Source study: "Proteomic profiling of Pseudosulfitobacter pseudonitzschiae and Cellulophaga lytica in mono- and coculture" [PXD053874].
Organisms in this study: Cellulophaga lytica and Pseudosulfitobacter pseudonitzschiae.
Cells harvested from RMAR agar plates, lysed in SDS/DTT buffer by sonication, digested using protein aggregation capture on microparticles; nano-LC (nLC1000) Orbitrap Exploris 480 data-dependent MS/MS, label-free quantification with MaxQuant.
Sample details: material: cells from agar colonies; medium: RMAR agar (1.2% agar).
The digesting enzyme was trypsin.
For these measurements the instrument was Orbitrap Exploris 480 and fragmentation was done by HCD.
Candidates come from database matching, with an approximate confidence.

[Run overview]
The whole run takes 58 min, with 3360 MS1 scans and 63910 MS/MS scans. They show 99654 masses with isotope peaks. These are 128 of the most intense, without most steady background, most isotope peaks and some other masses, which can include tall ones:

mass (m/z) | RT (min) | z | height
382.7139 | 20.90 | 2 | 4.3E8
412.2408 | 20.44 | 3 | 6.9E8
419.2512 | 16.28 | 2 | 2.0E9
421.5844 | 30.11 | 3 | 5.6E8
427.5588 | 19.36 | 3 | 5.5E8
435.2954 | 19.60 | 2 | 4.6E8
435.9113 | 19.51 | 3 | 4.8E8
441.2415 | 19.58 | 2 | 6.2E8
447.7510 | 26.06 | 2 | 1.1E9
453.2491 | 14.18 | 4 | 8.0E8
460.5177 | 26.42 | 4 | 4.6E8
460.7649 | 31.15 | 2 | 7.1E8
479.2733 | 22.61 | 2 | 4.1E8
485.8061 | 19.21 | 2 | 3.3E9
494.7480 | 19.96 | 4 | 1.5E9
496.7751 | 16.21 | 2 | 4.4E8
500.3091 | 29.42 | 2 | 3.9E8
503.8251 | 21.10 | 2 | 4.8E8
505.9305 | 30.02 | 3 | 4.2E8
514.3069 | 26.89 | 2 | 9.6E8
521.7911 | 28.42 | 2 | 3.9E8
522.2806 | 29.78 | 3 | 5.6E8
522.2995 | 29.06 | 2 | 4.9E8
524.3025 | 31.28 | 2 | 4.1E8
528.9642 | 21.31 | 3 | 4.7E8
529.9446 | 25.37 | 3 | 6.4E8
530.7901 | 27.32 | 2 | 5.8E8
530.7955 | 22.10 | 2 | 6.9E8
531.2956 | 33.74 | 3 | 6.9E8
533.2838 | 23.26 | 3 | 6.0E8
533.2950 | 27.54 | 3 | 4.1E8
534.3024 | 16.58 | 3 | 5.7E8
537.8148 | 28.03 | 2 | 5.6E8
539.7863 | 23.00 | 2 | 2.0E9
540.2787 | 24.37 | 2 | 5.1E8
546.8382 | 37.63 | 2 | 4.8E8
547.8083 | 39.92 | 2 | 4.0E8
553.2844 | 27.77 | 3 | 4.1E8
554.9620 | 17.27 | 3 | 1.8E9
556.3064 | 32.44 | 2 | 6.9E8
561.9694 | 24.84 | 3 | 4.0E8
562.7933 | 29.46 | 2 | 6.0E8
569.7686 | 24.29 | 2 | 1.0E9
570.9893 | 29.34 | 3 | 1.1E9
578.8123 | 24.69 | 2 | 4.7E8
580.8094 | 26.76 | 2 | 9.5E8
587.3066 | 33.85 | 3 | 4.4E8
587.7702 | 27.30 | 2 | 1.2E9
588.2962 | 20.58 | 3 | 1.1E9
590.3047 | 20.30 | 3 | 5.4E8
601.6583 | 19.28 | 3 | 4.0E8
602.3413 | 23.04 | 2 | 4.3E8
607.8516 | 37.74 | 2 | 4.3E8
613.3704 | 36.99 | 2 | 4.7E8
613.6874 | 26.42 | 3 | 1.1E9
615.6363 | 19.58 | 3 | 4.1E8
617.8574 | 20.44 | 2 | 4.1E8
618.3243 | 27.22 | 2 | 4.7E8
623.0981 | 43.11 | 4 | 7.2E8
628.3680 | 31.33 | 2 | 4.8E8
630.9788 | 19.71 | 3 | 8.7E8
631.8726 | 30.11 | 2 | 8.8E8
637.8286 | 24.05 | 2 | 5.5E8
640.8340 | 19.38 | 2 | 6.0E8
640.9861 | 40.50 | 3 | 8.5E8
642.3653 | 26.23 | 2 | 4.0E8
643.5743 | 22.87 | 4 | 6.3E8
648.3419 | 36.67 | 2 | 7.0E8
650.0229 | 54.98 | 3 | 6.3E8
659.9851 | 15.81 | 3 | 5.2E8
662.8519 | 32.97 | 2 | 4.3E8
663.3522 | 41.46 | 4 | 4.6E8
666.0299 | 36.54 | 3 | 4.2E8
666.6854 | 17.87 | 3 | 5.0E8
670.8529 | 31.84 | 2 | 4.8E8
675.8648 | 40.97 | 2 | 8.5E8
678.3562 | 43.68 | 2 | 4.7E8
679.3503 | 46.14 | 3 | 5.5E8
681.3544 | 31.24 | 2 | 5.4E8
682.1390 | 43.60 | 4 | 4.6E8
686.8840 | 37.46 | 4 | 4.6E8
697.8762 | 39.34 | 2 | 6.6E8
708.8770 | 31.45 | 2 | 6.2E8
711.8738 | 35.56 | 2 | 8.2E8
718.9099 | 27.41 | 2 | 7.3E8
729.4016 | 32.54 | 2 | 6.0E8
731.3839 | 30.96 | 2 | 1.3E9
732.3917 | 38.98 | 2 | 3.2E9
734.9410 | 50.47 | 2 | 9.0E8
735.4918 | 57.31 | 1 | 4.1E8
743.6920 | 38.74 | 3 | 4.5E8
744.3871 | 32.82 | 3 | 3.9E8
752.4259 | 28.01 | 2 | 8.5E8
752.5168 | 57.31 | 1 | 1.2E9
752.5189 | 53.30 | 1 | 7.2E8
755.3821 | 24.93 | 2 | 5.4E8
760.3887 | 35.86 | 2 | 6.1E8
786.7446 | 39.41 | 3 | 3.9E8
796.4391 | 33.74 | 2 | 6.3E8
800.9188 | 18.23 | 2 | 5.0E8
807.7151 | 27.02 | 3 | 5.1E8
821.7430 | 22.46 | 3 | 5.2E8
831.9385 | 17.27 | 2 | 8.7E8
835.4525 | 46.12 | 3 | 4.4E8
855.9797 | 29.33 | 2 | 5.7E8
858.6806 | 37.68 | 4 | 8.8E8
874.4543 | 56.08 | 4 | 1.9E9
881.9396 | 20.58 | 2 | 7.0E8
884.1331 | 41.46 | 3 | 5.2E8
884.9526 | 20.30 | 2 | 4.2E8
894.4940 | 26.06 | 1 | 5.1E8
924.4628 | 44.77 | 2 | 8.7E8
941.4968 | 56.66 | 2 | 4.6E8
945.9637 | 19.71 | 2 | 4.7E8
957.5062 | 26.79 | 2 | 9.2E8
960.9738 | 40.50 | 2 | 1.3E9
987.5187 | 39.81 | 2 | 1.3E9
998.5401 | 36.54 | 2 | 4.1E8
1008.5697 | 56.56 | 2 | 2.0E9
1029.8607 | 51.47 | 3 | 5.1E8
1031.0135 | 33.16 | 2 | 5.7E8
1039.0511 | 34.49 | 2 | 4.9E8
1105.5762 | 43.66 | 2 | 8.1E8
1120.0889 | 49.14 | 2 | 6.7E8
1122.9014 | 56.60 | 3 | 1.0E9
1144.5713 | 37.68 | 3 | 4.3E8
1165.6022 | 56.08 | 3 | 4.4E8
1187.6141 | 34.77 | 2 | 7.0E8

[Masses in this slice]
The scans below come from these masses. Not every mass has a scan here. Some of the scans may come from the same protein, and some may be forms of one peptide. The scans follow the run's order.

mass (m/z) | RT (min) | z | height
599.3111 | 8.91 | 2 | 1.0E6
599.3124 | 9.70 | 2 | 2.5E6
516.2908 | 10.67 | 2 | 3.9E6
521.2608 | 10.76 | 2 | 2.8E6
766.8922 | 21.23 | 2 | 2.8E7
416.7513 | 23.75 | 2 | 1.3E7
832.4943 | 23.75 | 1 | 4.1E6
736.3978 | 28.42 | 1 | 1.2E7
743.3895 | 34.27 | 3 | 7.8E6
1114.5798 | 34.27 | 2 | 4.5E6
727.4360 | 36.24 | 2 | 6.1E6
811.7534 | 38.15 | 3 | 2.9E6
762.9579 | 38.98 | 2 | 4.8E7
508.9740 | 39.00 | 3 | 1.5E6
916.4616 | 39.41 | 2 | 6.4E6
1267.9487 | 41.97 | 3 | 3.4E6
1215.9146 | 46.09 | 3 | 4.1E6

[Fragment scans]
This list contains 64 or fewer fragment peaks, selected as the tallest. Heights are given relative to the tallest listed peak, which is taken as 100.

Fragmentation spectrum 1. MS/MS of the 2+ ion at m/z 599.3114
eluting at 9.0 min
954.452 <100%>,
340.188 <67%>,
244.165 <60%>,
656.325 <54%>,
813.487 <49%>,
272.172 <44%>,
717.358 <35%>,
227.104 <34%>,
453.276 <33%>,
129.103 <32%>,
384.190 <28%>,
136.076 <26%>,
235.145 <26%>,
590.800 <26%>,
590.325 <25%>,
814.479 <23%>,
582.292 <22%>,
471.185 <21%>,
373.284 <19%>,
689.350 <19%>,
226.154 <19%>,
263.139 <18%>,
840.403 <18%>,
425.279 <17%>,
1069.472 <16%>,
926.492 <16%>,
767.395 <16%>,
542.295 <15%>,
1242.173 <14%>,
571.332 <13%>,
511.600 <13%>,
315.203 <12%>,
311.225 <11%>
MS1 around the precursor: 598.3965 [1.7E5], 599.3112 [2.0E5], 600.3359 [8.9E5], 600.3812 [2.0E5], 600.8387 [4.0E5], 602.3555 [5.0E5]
Shortlist:
#1 RWNQAPSNPK, 90%
Protein: Amidohydrolase (Celly_0272, F0RH69)
Labelled peaks: 129.103 y1-H2O, 226.154 y2-H2O, 244.165 y2, 263.139 y5-NH3 2+, 384.190 internal QAPS, 542.295 y5, 590.800 precursor-NH3 2+, 656.325 b5, 840.403 b7, 954.452 b8

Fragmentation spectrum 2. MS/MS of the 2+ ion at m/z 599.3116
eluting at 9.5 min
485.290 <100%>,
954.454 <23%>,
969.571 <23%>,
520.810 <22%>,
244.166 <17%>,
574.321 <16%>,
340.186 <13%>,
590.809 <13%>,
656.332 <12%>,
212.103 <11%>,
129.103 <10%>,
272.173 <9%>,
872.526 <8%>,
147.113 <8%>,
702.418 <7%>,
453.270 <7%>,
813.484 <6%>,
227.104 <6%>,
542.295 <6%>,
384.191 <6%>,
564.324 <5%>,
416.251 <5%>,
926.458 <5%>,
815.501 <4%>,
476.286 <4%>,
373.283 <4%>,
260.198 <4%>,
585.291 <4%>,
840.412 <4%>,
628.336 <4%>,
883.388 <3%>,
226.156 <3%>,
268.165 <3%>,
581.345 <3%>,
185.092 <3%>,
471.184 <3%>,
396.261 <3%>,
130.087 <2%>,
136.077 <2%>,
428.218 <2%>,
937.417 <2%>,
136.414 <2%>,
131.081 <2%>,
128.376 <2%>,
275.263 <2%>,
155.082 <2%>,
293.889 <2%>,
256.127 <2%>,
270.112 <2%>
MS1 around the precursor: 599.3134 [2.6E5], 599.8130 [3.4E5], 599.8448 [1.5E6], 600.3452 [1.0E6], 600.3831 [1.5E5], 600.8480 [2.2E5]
Same precursor as scan 1. Recurring here: that scan's b5, b7, b8, y2 and y5.
Shortlist:
#1 RWNQAPSNPK, 99%
Protein: Amidohydrolase (Celly_0272, F0RH69)
Labelled peaks: 129.103 y1-H2O, 130.087 y1-NH3, 147.113 y1, 226.156 y2-H2O, 244.166 y2, 428.218 y8 2+, 542.295 y5, 585.291 b4, 628.336 a5, 656.332 b5, 840.412 b7, 926.458 a8, 954.454 b8
Apparently also in the isolation window: ASAPGLKPVSGSK, 2+, precursor 599.84. Ions: 384.191 b5, 574.321 y6, 702.418 y7, 815.501 y8, 872.526 y9, 969.571 y10

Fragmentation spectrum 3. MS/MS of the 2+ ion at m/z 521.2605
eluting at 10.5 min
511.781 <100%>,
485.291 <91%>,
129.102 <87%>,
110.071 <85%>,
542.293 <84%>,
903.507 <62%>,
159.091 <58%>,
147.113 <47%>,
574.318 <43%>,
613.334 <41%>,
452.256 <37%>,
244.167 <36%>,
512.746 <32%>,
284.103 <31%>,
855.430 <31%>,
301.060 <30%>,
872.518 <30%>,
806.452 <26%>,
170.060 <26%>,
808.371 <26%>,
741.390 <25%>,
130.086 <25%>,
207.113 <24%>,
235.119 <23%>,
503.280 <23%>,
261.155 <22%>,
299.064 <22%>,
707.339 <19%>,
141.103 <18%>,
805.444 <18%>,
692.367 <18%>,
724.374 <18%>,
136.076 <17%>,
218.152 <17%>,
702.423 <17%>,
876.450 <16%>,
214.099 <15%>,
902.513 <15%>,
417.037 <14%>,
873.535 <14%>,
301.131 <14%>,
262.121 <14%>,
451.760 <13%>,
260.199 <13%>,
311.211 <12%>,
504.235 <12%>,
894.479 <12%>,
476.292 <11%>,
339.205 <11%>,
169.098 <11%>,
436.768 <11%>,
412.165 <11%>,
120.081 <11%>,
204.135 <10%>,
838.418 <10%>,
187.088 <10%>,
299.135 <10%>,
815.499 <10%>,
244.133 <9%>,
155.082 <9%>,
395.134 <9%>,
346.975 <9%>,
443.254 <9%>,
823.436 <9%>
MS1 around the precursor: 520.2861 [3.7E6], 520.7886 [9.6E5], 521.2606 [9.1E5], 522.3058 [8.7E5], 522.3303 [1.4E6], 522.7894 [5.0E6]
Against scan 2, the neutral mass is about 156.10 Da lighter. Shared peaks include scan 2's y1, y2 and y5.
Shortlist:
#1 WNQAPSNPK, 99%
Protein: Amidohydrolase (Celly_0272, F0RH69)
Labelled peaks: 129.102 y1-H2O, 130.086 y1-NH3, 147.113 y1, 159.091 Imm-W, 244.167 y2, 284.103 b2-NH3, 299.135 internal PSN, 301.131 b2, 412.165 b3-NH3, 512.746 precursor-NH3 2+, 542.293 y5, 613.334 y6, 724.374 y7-NH3, 741.390 y7, 838.418 y8-NH3, 855.430 y8

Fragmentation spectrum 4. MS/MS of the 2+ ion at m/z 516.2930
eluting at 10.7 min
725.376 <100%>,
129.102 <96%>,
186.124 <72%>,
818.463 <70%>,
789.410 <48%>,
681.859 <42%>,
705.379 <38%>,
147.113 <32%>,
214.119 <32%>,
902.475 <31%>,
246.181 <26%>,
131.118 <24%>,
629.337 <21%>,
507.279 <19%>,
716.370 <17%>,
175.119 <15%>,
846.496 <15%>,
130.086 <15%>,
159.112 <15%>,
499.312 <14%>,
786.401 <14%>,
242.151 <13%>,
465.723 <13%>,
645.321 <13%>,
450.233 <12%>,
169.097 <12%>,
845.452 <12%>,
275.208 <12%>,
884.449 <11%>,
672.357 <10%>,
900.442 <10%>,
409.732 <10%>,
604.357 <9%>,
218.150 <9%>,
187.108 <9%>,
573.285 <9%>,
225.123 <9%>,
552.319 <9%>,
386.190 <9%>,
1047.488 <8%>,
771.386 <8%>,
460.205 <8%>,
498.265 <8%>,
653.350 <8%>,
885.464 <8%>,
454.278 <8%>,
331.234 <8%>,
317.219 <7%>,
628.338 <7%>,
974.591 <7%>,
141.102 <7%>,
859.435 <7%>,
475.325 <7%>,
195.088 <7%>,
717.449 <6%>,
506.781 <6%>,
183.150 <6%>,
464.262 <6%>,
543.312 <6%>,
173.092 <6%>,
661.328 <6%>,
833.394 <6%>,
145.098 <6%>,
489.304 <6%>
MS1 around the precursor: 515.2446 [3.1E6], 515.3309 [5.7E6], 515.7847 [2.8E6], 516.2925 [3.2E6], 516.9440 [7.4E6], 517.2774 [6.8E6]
Shortlist:
#1 NVITDKDVK, 99%
Protein: Amidohydrolase (Celly_0272, F0RH69)
Labelled peaks: 129.102 y1-H2O, 130.086 y1-NH3, 147.113 y1, 186.124 a2, 214.119 b2, 246.181 y2, 409.732 y7 2+, 460.205 internal TDKD, 489.304 y4, 705.379 y6, 786.401 b7, 818.463 y7, 885.464 b8
Apparently also in the isolation window: VSGSDEKELETVKK, 3+, precursor 516.94. Ions: 187.108 b2, 275.208 y2, 475.325 y4, 717.449 y6, 846.496 y7, 974.591 y8

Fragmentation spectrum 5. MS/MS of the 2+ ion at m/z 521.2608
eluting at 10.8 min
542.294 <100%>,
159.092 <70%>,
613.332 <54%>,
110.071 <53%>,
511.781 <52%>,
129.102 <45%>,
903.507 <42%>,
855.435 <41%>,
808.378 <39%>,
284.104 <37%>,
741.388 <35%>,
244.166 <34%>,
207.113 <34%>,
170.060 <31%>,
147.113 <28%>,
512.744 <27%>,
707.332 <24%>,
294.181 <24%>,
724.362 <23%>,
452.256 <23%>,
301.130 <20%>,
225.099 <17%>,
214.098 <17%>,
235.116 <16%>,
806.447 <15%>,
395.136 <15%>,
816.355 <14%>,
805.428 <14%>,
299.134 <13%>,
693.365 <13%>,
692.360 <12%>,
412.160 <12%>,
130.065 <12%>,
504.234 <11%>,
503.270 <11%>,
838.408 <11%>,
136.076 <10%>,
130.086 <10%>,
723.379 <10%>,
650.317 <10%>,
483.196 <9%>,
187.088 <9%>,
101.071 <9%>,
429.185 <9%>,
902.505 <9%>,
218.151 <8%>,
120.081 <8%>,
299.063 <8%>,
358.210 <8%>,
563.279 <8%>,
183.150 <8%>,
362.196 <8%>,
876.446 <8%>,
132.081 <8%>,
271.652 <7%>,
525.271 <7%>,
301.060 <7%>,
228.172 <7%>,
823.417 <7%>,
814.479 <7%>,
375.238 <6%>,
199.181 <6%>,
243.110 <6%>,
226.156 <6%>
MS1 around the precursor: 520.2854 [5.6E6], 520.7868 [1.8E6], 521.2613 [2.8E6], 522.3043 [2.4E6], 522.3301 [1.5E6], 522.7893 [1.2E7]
The same precursor as scan 3 and at about the same time. The peaks in common include that scan's b2, y1, y2, y5, y6, y7 and y8.
Shortlist:
#1 WNQAPSNPK, 99%
Protein: Amidohydrolase (Celly_0272, F0RH69)
Labelled peaks: 101.071 Imm-Q, 129.102 y1-H2O, 130.086 y1-NH3, 147.113 y1, 159.092 Imm-W, 226.156 y2-H2O, 243.110 internal NQ, 244.166 y2, 271.652 y5 2+, 284.104 b2-NH3, 299.134 internal PSN, 301.130 b2, 358.210 y3, 362.196 y7-H2O 2+, 412.160 b3-NH3, 429.185 b3, 483.196 b4-NH3, 512.744 precursor-NH3 2+, 525.271 y5-NH3, 542.294 y5, 613.332 y6, 723.379 y7-H2O, 724.362 y7-NH3, 741.388 y7, 838.408 y8-NH3, 855.435 y8

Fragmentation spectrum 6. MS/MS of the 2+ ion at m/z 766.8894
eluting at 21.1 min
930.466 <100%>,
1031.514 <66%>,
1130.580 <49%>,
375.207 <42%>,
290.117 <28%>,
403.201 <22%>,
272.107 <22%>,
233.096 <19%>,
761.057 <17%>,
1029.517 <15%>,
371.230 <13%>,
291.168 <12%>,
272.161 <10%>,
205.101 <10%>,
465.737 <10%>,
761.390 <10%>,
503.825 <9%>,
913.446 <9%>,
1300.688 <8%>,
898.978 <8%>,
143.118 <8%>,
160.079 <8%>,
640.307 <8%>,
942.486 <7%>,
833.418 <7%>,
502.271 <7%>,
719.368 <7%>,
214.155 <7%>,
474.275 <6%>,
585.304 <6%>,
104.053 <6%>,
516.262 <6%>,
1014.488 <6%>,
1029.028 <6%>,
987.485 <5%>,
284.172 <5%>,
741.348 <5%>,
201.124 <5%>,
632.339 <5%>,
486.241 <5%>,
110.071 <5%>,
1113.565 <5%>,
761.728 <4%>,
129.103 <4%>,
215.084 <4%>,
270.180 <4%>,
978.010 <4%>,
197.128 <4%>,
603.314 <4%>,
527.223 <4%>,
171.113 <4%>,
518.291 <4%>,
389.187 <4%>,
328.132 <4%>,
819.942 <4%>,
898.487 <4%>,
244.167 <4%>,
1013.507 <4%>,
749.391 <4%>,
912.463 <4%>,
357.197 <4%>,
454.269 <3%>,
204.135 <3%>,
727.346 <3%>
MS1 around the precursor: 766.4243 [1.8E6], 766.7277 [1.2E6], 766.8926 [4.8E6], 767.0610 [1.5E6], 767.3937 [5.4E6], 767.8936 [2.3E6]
Shortlist:
#1 MTGIVTPNSNNISGK, 99%
Protein: Amidohydrolase (Celly_0272, F0RH69)
Labelled peaks: 104.053 Imm-M, 129.103 y1-H2O, 143.118 internal GI-CO, 171.113 internal GI, 201.124 internal VT, 204.135 y2, 205.101 a2, 215.084 b2-H2O, 233.096 b2, 270.180 internal GIV, 272.107 b3-H2O, 272.161 internal TGI, 290.117 b3, 291.168 y3, 371.230 internal TGIV, 375.207 a4, 403.201 b4, 465.737 y9 2+, 474.275 a5, 502.271 b5, 516.262 y10 2+, 518.291 y5, 527.223 internal PNSNN, 585.304 b6-H2O, 603.314 b6, 632.339 y6, 640.307 internal PNSNNI, 719.368 y7, 833.418 y8, 912.463 y9-H2O, 913.446 y9-NH3, 930.466 y9, 1013.507 y10-H2O, 1014.488 y10-NH3, 1031.514 y10, 1113.565 y11-NH3, 1130.580 y11, 1300.688 y13

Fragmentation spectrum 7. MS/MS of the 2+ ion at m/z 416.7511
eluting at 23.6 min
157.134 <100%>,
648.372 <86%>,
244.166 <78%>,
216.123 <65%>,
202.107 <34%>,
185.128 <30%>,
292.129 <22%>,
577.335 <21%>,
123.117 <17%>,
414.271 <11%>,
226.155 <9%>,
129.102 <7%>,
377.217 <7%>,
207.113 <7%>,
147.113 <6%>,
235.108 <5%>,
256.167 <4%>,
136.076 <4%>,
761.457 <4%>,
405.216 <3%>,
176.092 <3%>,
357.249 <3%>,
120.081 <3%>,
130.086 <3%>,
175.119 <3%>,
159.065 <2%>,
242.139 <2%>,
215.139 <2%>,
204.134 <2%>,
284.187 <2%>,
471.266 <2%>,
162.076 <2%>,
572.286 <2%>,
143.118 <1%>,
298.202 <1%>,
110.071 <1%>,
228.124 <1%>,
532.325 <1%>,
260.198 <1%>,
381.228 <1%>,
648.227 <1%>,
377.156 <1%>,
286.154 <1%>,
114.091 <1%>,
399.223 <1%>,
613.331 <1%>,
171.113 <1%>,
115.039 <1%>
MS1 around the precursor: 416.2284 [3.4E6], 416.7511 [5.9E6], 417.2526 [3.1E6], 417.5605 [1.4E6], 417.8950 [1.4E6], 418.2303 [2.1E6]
Shortlist:
#1 AIAYGLPK, 99%
Protein: Amidohydrolase (Celly_0272, F0RH69)
Labelled peaks: 129.102 y1-H2O, 130.086 y1-NH3, 136.076 Imm-Y, 143.118 internal GL-CO, 147.113 y1, 157.134 a2, 171.113 internal GL, 185.128 b2, 207.113 internal AY-CO, 226.155 y2-H2O, 235.108 internal AY, 244.166 y2, 256.167 b3, 292.129 internal AYG, 357.249 y3, 381.228 y7 2+, 405.216 internal IAYG, 414.271 y4, 577.335 y5, 648.372 y6, 761.457 y7

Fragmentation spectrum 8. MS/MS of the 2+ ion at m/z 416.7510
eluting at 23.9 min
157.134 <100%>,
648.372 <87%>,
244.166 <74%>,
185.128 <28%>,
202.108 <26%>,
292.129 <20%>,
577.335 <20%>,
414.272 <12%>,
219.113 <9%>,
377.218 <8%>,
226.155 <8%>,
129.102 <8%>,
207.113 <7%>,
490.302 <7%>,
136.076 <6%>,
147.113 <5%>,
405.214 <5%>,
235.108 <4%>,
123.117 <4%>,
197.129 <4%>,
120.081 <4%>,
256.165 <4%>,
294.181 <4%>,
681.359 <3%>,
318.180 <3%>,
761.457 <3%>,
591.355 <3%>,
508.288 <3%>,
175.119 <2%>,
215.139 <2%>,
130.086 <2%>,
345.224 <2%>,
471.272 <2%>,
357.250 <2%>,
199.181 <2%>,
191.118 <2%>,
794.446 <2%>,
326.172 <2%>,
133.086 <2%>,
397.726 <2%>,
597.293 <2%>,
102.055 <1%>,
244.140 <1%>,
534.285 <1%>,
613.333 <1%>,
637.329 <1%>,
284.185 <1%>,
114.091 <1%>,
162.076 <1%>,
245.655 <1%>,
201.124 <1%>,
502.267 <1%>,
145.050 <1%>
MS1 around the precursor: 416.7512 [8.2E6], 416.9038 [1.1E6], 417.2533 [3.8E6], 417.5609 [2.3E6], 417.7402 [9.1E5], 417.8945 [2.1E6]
Same precursor as scan 7 and at about the same time. Shared peaks include that scan's b3, y1, y2, y3, y4, y5, y6 and y7.
Shortlist:
#1 AIAYGLPK, 99%
Protein: Amidohydrolase (Celly_0272, F0RH69)
Labelled peaks: 129.102 y1-H2O, 130.086 y1-NH3, 136.076 Imm-Y, 147.113 y1, 157.134 a2, 185.128 b2, 207.113 internal AY-CO, 226.155 y2-H2O, 235.108 internal AY, 244.166 y2, 256.165 b3, 292.129 internal AYG, 357.250 y3, 405.214 internal IAYG, 414.272 y4, 577.335 y5, 648.372 y6, 761.457 y7

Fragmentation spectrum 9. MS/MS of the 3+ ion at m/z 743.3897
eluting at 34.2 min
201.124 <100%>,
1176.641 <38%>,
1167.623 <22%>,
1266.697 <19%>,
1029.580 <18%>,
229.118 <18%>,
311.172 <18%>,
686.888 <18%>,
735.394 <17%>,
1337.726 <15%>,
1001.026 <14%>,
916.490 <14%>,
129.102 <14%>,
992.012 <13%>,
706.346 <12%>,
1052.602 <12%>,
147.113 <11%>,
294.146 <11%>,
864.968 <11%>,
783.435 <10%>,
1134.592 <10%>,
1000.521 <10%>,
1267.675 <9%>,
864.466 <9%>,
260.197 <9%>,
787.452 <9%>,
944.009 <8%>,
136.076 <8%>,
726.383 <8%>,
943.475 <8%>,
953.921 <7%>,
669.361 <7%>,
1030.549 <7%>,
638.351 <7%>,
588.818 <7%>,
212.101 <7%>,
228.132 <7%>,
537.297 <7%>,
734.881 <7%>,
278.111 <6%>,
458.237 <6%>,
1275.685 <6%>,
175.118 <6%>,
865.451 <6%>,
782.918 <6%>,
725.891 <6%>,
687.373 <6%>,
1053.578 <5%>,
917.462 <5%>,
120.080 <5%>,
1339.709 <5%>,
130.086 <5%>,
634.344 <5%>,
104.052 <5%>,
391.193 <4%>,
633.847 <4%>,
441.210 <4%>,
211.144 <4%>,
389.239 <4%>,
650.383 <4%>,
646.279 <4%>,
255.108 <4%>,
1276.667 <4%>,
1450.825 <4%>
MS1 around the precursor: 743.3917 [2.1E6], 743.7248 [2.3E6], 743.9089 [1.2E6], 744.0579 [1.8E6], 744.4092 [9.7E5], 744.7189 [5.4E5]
Shortlist:
#1 DINGTYNLAVDGTTYKLEIK, 99%
Protein: Amidohydrolase (Celly_0272, F0RH69)
Labelled peaks: 129.102 y1-H2O, 130.086 y1-NH3, 136.076 Imm-Y, 147.113 y1, 201.124 a2, 228.132 internal IN, 229.118 b2, 260.197 y2, 389.239 y3, 633.847 y11 2+, 634.344 y11 2+ 13C, 646.279 b6-H2O, 669.361 y12 2+, 864.466 y15 2+, 864.968 y15 2+ 13C, 992.012 y18-NH3 2+, 1000.521 y18 2+, 1001.026 y18 2+ 13C, 1052.602 y9, 1167.623 y10, 1266.697 y11, 1337.726 y12, 1450.825 y13

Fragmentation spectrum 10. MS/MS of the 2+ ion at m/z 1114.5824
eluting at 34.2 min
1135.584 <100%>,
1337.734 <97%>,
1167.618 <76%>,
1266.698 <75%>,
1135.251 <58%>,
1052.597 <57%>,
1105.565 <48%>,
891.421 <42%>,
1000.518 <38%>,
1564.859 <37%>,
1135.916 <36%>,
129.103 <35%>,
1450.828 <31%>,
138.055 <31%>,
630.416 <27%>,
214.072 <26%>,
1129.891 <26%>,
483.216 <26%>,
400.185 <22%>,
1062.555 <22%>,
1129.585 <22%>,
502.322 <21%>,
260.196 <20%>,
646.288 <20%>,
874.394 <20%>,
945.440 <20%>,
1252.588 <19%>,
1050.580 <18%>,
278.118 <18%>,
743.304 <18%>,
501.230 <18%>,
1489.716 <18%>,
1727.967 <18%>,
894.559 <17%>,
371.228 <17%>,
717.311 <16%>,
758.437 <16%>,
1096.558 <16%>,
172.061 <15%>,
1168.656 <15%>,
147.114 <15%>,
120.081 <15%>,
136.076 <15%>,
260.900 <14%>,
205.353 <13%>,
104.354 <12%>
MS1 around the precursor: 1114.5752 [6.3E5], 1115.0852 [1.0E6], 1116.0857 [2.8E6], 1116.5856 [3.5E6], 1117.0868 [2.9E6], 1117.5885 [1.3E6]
The same neutral mass as scan 9, in a different charge state and at about the same time. The peaks in common include that scan's y1, y2, y9, y10, y11, y12, y13 and y18 2+.
Shortlist:
#1 DINGTYNLAVDGTTYKLEIK, 99%
Protein: Amidohydrolase (Celly_0272, F0RH69)
Labelled peaks: 129.103 y1-H2O, 136.076 Imm-Y, 147.114 y1, 260.196 y2, 371.228 y3-H2O, 400.185 b4, 483.216 b5-H2O, 501.230 b5, 502.322 y4, 630.416 y5, 646.288 b6-H2O, 874.394 b8-NH3, 891.421 b8, 945.440 b9-NH3, 1000.518 y18 2+, 1052.597 y9, 1105.565 precursor-H2O 2+, 1167.618 y10, 1266.698 y11, 1337.734 y12, 1450.828 y13, 1564.859 y14

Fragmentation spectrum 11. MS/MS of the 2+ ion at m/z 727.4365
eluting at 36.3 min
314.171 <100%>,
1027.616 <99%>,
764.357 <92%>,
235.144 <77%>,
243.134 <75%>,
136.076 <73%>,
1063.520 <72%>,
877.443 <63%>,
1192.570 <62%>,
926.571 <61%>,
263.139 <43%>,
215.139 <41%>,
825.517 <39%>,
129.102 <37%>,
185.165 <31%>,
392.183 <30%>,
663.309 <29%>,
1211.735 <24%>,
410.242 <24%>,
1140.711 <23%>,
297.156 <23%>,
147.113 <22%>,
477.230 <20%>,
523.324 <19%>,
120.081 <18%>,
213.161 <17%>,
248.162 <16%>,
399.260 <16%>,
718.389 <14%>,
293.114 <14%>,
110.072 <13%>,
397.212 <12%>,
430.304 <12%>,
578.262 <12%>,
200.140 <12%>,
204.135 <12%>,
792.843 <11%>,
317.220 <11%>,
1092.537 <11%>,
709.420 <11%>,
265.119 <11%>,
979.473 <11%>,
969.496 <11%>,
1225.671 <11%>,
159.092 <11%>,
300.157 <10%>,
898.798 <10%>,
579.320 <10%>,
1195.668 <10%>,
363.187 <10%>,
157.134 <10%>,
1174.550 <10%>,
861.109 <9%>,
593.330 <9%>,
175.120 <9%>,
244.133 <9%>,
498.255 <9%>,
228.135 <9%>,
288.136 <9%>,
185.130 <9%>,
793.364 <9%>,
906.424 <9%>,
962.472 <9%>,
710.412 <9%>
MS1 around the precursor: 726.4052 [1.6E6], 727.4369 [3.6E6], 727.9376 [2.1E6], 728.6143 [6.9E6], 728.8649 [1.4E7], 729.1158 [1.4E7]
Shortlist:
#1 LEALTTVPAQILGK, 99%
Protein: Amidohydrolase (Celly_0272, F0RH69)
Labelled peaks: 129.102 y1-H2O, 147.113 y1, 204.135 y2, 215.139 a2, 243.134 b2, 297.156 internal PAQ, 314.171 b3, 317.220 y3, 410.242 internal PAQI, 430.304 y4, 523.324 internal PAQIL, 709.420 y7-NH3, 710.412 b7-H2O, 825.517 y8, 926.571 y9, 1027.616 y10, 1140.711 y11, 1211.735 y12

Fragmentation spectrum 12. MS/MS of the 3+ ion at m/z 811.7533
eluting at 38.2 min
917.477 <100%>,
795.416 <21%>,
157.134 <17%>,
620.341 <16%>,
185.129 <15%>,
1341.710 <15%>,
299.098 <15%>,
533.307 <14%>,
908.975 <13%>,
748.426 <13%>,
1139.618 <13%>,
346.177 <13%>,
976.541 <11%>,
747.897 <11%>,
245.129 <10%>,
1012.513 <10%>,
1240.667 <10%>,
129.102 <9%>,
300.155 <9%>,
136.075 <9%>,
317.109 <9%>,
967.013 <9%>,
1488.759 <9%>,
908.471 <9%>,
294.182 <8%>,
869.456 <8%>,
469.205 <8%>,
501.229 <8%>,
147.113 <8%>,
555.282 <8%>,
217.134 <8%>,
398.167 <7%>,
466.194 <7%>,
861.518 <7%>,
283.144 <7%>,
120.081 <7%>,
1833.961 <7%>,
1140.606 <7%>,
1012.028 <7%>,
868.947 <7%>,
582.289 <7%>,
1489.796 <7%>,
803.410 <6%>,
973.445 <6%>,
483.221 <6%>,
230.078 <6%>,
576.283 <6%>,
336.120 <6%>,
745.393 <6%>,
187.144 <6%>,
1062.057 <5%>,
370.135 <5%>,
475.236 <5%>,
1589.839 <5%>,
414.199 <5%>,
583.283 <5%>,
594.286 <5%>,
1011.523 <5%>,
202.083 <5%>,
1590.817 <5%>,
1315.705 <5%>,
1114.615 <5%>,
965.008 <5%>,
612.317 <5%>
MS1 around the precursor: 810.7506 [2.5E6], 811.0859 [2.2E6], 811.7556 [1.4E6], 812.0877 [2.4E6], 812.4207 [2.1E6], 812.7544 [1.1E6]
Shortlist:
#1 LADNSVPFTFTTYDLKSPAAFK, 99%
Protein: Amidohydrolase (Celly_0272, F0RH69)
Labelled peaks: 120.081 Imm-F, 129.102 y1-H2O, 136.075 Imm-Y, 147.113 y1, 157.134 a2, 185.129 b2, 202.083 internal NS, 217.134 internal PF-CO, 230.078 internal DN, 245.129 internal PF, 294.182 y2, 299.098 internal DNS-H2O, 300.155 b3, 317.109 internal DNS, 346.177 internal PFT, 414.199 b4, 483.221 b5-H2O, 501.229 b5, 533.307 y5, 582.289 b6-H2O, 583.283 b6-NH3, 612.317 y11-NH3 2+, 620.341 y6, 748.426 y7, 795.416 y14 2+, 861.518 y8, 868.947 y15 2+, 869.456 y15 2+ 13C, 908.471 y16-H2O 2+, 908.975 y16-NH3 2+, 917.477 y16 2+, 967.013 y17 2+, 976.541 y9, 1139.618 y10, 1240.667 y11, 1341.710 y12, 1488.759 y13, 1589.839 y14, 1833.961 y16

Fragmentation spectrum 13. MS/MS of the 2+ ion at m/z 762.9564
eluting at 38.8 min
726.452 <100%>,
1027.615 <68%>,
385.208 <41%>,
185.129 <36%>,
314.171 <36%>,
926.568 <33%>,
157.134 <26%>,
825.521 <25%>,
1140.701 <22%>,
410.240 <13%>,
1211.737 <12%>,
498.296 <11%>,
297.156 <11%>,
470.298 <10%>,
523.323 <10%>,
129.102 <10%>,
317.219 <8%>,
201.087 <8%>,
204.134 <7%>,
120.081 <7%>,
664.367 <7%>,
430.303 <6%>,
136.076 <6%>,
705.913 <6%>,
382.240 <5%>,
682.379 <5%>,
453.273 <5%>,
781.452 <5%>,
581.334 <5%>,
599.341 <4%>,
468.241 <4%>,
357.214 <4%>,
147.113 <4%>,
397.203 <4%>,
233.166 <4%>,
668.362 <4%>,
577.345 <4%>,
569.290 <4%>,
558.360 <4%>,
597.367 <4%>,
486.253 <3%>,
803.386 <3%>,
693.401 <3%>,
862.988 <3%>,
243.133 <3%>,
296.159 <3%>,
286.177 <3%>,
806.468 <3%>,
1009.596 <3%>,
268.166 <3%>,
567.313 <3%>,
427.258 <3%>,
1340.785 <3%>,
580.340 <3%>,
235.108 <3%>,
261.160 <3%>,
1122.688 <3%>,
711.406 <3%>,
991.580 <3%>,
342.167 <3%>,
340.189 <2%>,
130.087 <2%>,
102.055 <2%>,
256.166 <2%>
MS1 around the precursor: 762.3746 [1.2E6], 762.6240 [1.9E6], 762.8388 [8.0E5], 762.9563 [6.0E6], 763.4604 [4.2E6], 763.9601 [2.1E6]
Compared with scan 11, this peptide measures about 71.04 Da heavier. Recurring here: that scan's y2, y3, y4, y8, y9, y10, y11 and y12. Shifted by that mass: scan 11's b2 to 314.171 (b3 here), b3 to 385.208 (b4 here).
Shortlist:
#1 ALEALTTVPAQILGK, 99%
Protein: Amidohydrolase (Celly_0272, F0RH69)
Labelled peaks: 102.055 Imm-E, 129.102 y1-H2O, 130.087 y1-NH3, 147.113 y1, 157.134 a2, 185.129 b2, 201.087 internal EA, 204.134 y2, 243.133 internal LE, 268.166 internal VPA, 286.177 a3, 296.159 b3-H2O, 297.156 internal PAQ, 314.171 b3, 317.219 y3, 357.214 a4, 385.208 b4, 410.240 internal PAQI, 427.258 internal LEAL, 430.303 y4, 470.298 a5, 498.296 b5, 523.323 internal PAQIL, 558.360 y5, 581.334 b6-H2O, 597.367 y12-H2O 2+, 599.341 b6, 682.379 b7-H2O, 726.452 y7, 781.452 b8-H2O, 825.521 y8, 926.568 y9, 1009.596 y10-H2O, 1027.615 y10, 1122.688 y11-H2O, 1140.701 y11, 1211.737 y12, 1340.785 y13

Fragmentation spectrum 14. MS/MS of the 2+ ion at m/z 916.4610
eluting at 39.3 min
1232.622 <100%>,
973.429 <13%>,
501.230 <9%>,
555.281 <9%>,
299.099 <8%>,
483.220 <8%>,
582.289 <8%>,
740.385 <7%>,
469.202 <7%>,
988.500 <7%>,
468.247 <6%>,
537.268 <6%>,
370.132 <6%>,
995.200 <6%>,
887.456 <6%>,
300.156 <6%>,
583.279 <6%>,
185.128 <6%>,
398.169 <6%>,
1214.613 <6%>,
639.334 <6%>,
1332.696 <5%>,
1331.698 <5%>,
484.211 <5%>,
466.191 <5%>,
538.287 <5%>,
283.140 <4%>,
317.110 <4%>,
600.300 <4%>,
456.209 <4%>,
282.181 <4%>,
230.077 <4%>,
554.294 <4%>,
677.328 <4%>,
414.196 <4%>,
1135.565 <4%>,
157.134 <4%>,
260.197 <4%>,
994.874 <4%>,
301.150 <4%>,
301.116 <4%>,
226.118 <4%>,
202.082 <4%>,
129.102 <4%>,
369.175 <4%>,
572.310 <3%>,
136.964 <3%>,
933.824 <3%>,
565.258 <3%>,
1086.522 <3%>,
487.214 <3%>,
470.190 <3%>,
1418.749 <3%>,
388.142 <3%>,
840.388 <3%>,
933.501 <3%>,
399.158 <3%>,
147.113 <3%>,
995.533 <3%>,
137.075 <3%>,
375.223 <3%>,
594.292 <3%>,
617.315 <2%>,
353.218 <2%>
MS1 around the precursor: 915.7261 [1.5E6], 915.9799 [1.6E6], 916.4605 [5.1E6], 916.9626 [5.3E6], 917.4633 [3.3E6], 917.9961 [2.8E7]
Relative to scan 12, this peptide measures about 601.33 Da lighter. Recurring here: scan 12's b2, b3, b4, b5 and y1. Shifted by that mass: that scan's y10 to 538.287 (y4 here), y11 to 639.334 (y5 here), y12 to 740.385 (y6 here), y14 to 988.500 (y8 here), y16 to 1232.622 (y10 here).
Shortlist:
#1 LADNSVPFTFTTYDLK, 99%
Protein: Amidohydrolase (Celly_0272, F0RH69)
Labelled peaks: 129.102 y1-H2O, 147.113 y1, 157.134 a2, 185.128 b2, 202.082 internal NS, 230.077 internal DN, 260.197 y2, 283.140 internal NSV-H2O, 299.099 internal DNS-H2O, 300.156 b3, 301.116 internal ADN, 301.150 internal NSV, 317.110 internal DNS, 375.223 y3, 414.196 b4, 483.220 b5-H2O, 501.230 b5, 538.287 y4, 582.289 b6-H2O, 583.279 b6-NH3, 594.292 internal PFTFT, 600.300 b6, 639.334 y5, 740.385 y6, 887.456 y7, 988.500 y8, 1135.565 y9, 1214.613 y10-H2O, 1232.622 y10, 1331.698 y11, 1332.696 y11 13C

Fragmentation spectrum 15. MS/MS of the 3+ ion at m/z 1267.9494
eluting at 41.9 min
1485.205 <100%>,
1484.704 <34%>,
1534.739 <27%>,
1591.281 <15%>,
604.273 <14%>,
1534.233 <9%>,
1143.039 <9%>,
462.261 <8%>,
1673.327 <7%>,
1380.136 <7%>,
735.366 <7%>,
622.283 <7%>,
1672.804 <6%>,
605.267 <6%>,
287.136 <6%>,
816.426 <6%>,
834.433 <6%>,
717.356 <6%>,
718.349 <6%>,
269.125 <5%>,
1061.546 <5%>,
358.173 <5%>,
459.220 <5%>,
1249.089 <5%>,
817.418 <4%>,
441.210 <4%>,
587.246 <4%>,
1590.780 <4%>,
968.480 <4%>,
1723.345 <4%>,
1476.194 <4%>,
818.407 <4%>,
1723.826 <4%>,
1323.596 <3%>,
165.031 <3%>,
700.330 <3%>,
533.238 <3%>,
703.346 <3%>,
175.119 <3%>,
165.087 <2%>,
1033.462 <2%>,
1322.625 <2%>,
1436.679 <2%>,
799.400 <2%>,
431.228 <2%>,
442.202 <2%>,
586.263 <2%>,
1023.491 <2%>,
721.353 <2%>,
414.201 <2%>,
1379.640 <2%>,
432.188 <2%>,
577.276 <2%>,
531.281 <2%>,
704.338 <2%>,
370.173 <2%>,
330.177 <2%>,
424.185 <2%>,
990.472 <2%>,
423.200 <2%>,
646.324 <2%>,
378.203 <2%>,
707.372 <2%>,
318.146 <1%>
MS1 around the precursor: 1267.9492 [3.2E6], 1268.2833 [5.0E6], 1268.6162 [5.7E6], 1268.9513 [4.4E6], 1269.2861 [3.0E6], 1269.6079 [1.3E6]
Shortlist:
#1 ATNATYIVPINFPDAYDVSNPYQADNVSLADMRR, 90%
Protein: Amidohydrolase (Celly_0272, F0RH69)
Labelled peaks: 175.119 y1, 269.125 b3-H2O, 287.136 b3, 330.177 a4, 358.173 b4, 378.203 internal TYI, 431.228 a5, 441.210 b5-H2O, 442.202 b5-NH3, 459.220 b5, 462.261 y3, 531.281 y9 2+, 604.273 b6-H2O, 605.267 b6-NH3, 622.283 b6, 707.372 a7, 717.356 b7-H2O, 718.349 b7-NH3, 735.366 b7, 816.426 b8-H2O, 817.418 b8-NH3, 818.407 y14 2+, 834.433 b8, 968.480 y17 2+, 1061.546 y9, 1143.039 y20 2+, 1249.089 y22 2+, 1322.625 y23 2+, 1379.640 y24 2+, 1476.194 y26-NH3 2+, 1484.704 y26 2+, 1485.205 y26 2+ 13C, 1534.233 y27 2+, 1534.739 y27 2+ 13C, 1590.780 y28 2+, 1591.281 y28 2+ 13C

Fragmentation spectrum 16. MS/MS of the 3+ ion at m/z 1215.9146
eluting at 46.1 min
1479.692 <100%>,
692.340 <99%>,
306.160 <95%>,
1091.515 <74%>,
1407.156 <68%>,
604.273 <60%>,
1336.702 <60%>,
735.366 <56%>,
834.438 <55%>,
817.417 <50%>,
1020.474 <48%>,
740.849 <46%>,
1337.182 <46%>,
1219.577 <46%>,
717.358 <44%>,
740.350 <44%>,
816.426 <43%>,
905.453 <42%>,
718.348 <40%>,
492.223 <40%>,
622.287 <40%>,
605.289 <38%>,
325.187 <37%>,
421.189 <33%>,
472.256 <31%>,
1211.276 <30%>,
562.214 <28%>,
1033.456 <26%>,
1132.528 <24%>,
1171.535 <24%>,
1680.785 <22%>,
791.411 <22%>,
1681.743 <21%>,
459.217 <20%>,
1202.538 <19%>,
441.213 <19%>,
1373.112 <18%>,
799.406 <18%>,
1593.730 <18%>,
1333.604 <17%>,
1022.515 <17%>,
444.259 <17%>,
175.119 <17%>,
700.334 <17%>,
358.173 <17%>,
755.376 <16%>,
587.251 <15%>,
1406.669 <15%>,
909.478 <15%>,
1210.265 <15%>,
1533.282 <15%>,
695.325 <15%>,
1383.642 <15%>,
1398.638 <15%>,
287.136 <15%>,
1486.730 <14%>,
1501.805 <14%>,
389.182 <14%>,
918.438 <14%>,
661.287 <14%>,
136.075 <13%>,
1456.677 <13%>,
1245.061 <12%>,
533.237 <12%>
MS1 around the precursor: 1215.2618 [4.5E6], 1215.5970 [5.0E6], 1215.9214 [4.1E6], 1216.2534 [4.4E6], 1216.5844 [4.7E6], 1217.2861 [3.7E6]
Relative to scan 15, the neutral mass is about 156.10 Da lighter. Shared peaks include that scan's b3, b4, b5, b6, b7, b8 and y1. Shifted by that mass, divided by the ion's charge: scan 15's y3 to 306.160 (y2 here), y9 to 905.453 (y8 here), y14 2+ to 740.350 (y13 2+ here).
Shortlist:
#1 ATNATYIVPINFPDAYDVSNPYQADNVSLADMR, 99%
Protein: Amidohydrolase (Celly_0272, F0RH69)
Labelled peaks: 136.075 Imm-Y, 175.119 y1, 287.136 b3, 306.160 y2, 325.187 internal PIN, 358.173 b4, 389.182 internal PYQ, 421.189 y3, 441.213 b5-H2O, 459.217 b5, 472.256 internal PINF, 492.223 y4, 562.214 internal PDAYD, 604.273 b6-H2O, 622.287 b6, 661.287 internal PDAYDV, 692.340 y6, 717.358 b7-H2O, 718.348 b7-NH3, 735.366 b7, 740.350 y13 2+, 740.849 y13 2+ 13C, 791.411 y7, 816.426 b8-H2O, 817.417 b8-NH3, 834.438 b8, 905.453 y8, 1020.474 y9, 1091.515 y10, 1202.538 y11-NH3, 1219.577 y11, 1479.692 y13, 1593.730 y14

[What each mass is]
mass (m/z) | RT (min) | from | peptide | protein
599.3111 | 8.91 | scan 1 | RWNQAPSNPK | Amidohydrolase (F0RH69)
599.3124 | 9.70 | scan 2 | RWNQAPSNPK | Amidohydrolase (F0RH69)
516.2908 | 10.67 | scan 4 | NVITDKDVK | Amidohydrolase (F0RH69)
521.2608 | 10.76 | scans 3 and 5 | WNQAPSNPK | Amidohydrolase (F0RH69)
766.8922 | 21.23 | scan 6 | MTGIVTPNSNNISGK | Amidohydrolase (F0RH69)
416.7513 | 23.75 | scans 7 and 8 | AIAYGLPK | Amidohydrolase (F0RH69)
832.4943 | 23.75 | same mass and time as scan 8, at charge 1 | AIAYGLPK | Amidohydrolase (F0RH69)
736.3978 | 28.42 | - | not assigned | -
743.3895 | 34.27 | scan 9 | DINGTYNLAVDGTTYKLEIK | Amidohydrolase (F0RH69)
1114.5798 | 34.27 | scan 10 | DINGTYNLAVDGTTYKLEIK | Amidohydrolase (F0RH69)
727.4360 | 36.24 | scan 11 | LEALTTVPAQILGK | Amidohydrolase (F0RH69)
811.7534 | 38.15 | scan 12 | LADNSVPFTFTTYDLKSPAAFK | Amidohydrolase (F0RH69)
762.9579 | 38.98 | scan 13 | ALEALTTVPAQILGK | Amidohydrolase (F0RH69)
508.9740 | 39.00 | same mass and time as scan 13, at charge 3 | ALEALTTVPAQILGK | Amidohydrolase (F0RH69)
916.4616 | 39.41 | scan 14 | LADNSVPFTFTTYDLK | Amidohydrolase (F0RH69)
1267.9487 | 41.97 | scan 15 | ATNATYIVPINFPDAYDVSNPYQADNVSLADMRR | Amidohydrolase (F0RH69)
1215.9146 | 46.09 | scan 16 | ATNATYIVPINFPDAYDVSNPYQADNVSLADMR | Amidohydrolase (F0RH69)

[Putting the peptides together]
- Scans 1, 2, 3, 4, 5, 6, 7, 8, 9, 10, 11, 12, 13, 14, 15 and 16: 12 peptides of Amidohydrolase (Celly_0272, F0RH69). These scans cover residues 288-330, 332-353, 359-366, 369-383, 422-450 and 493-507 of its 985 residues.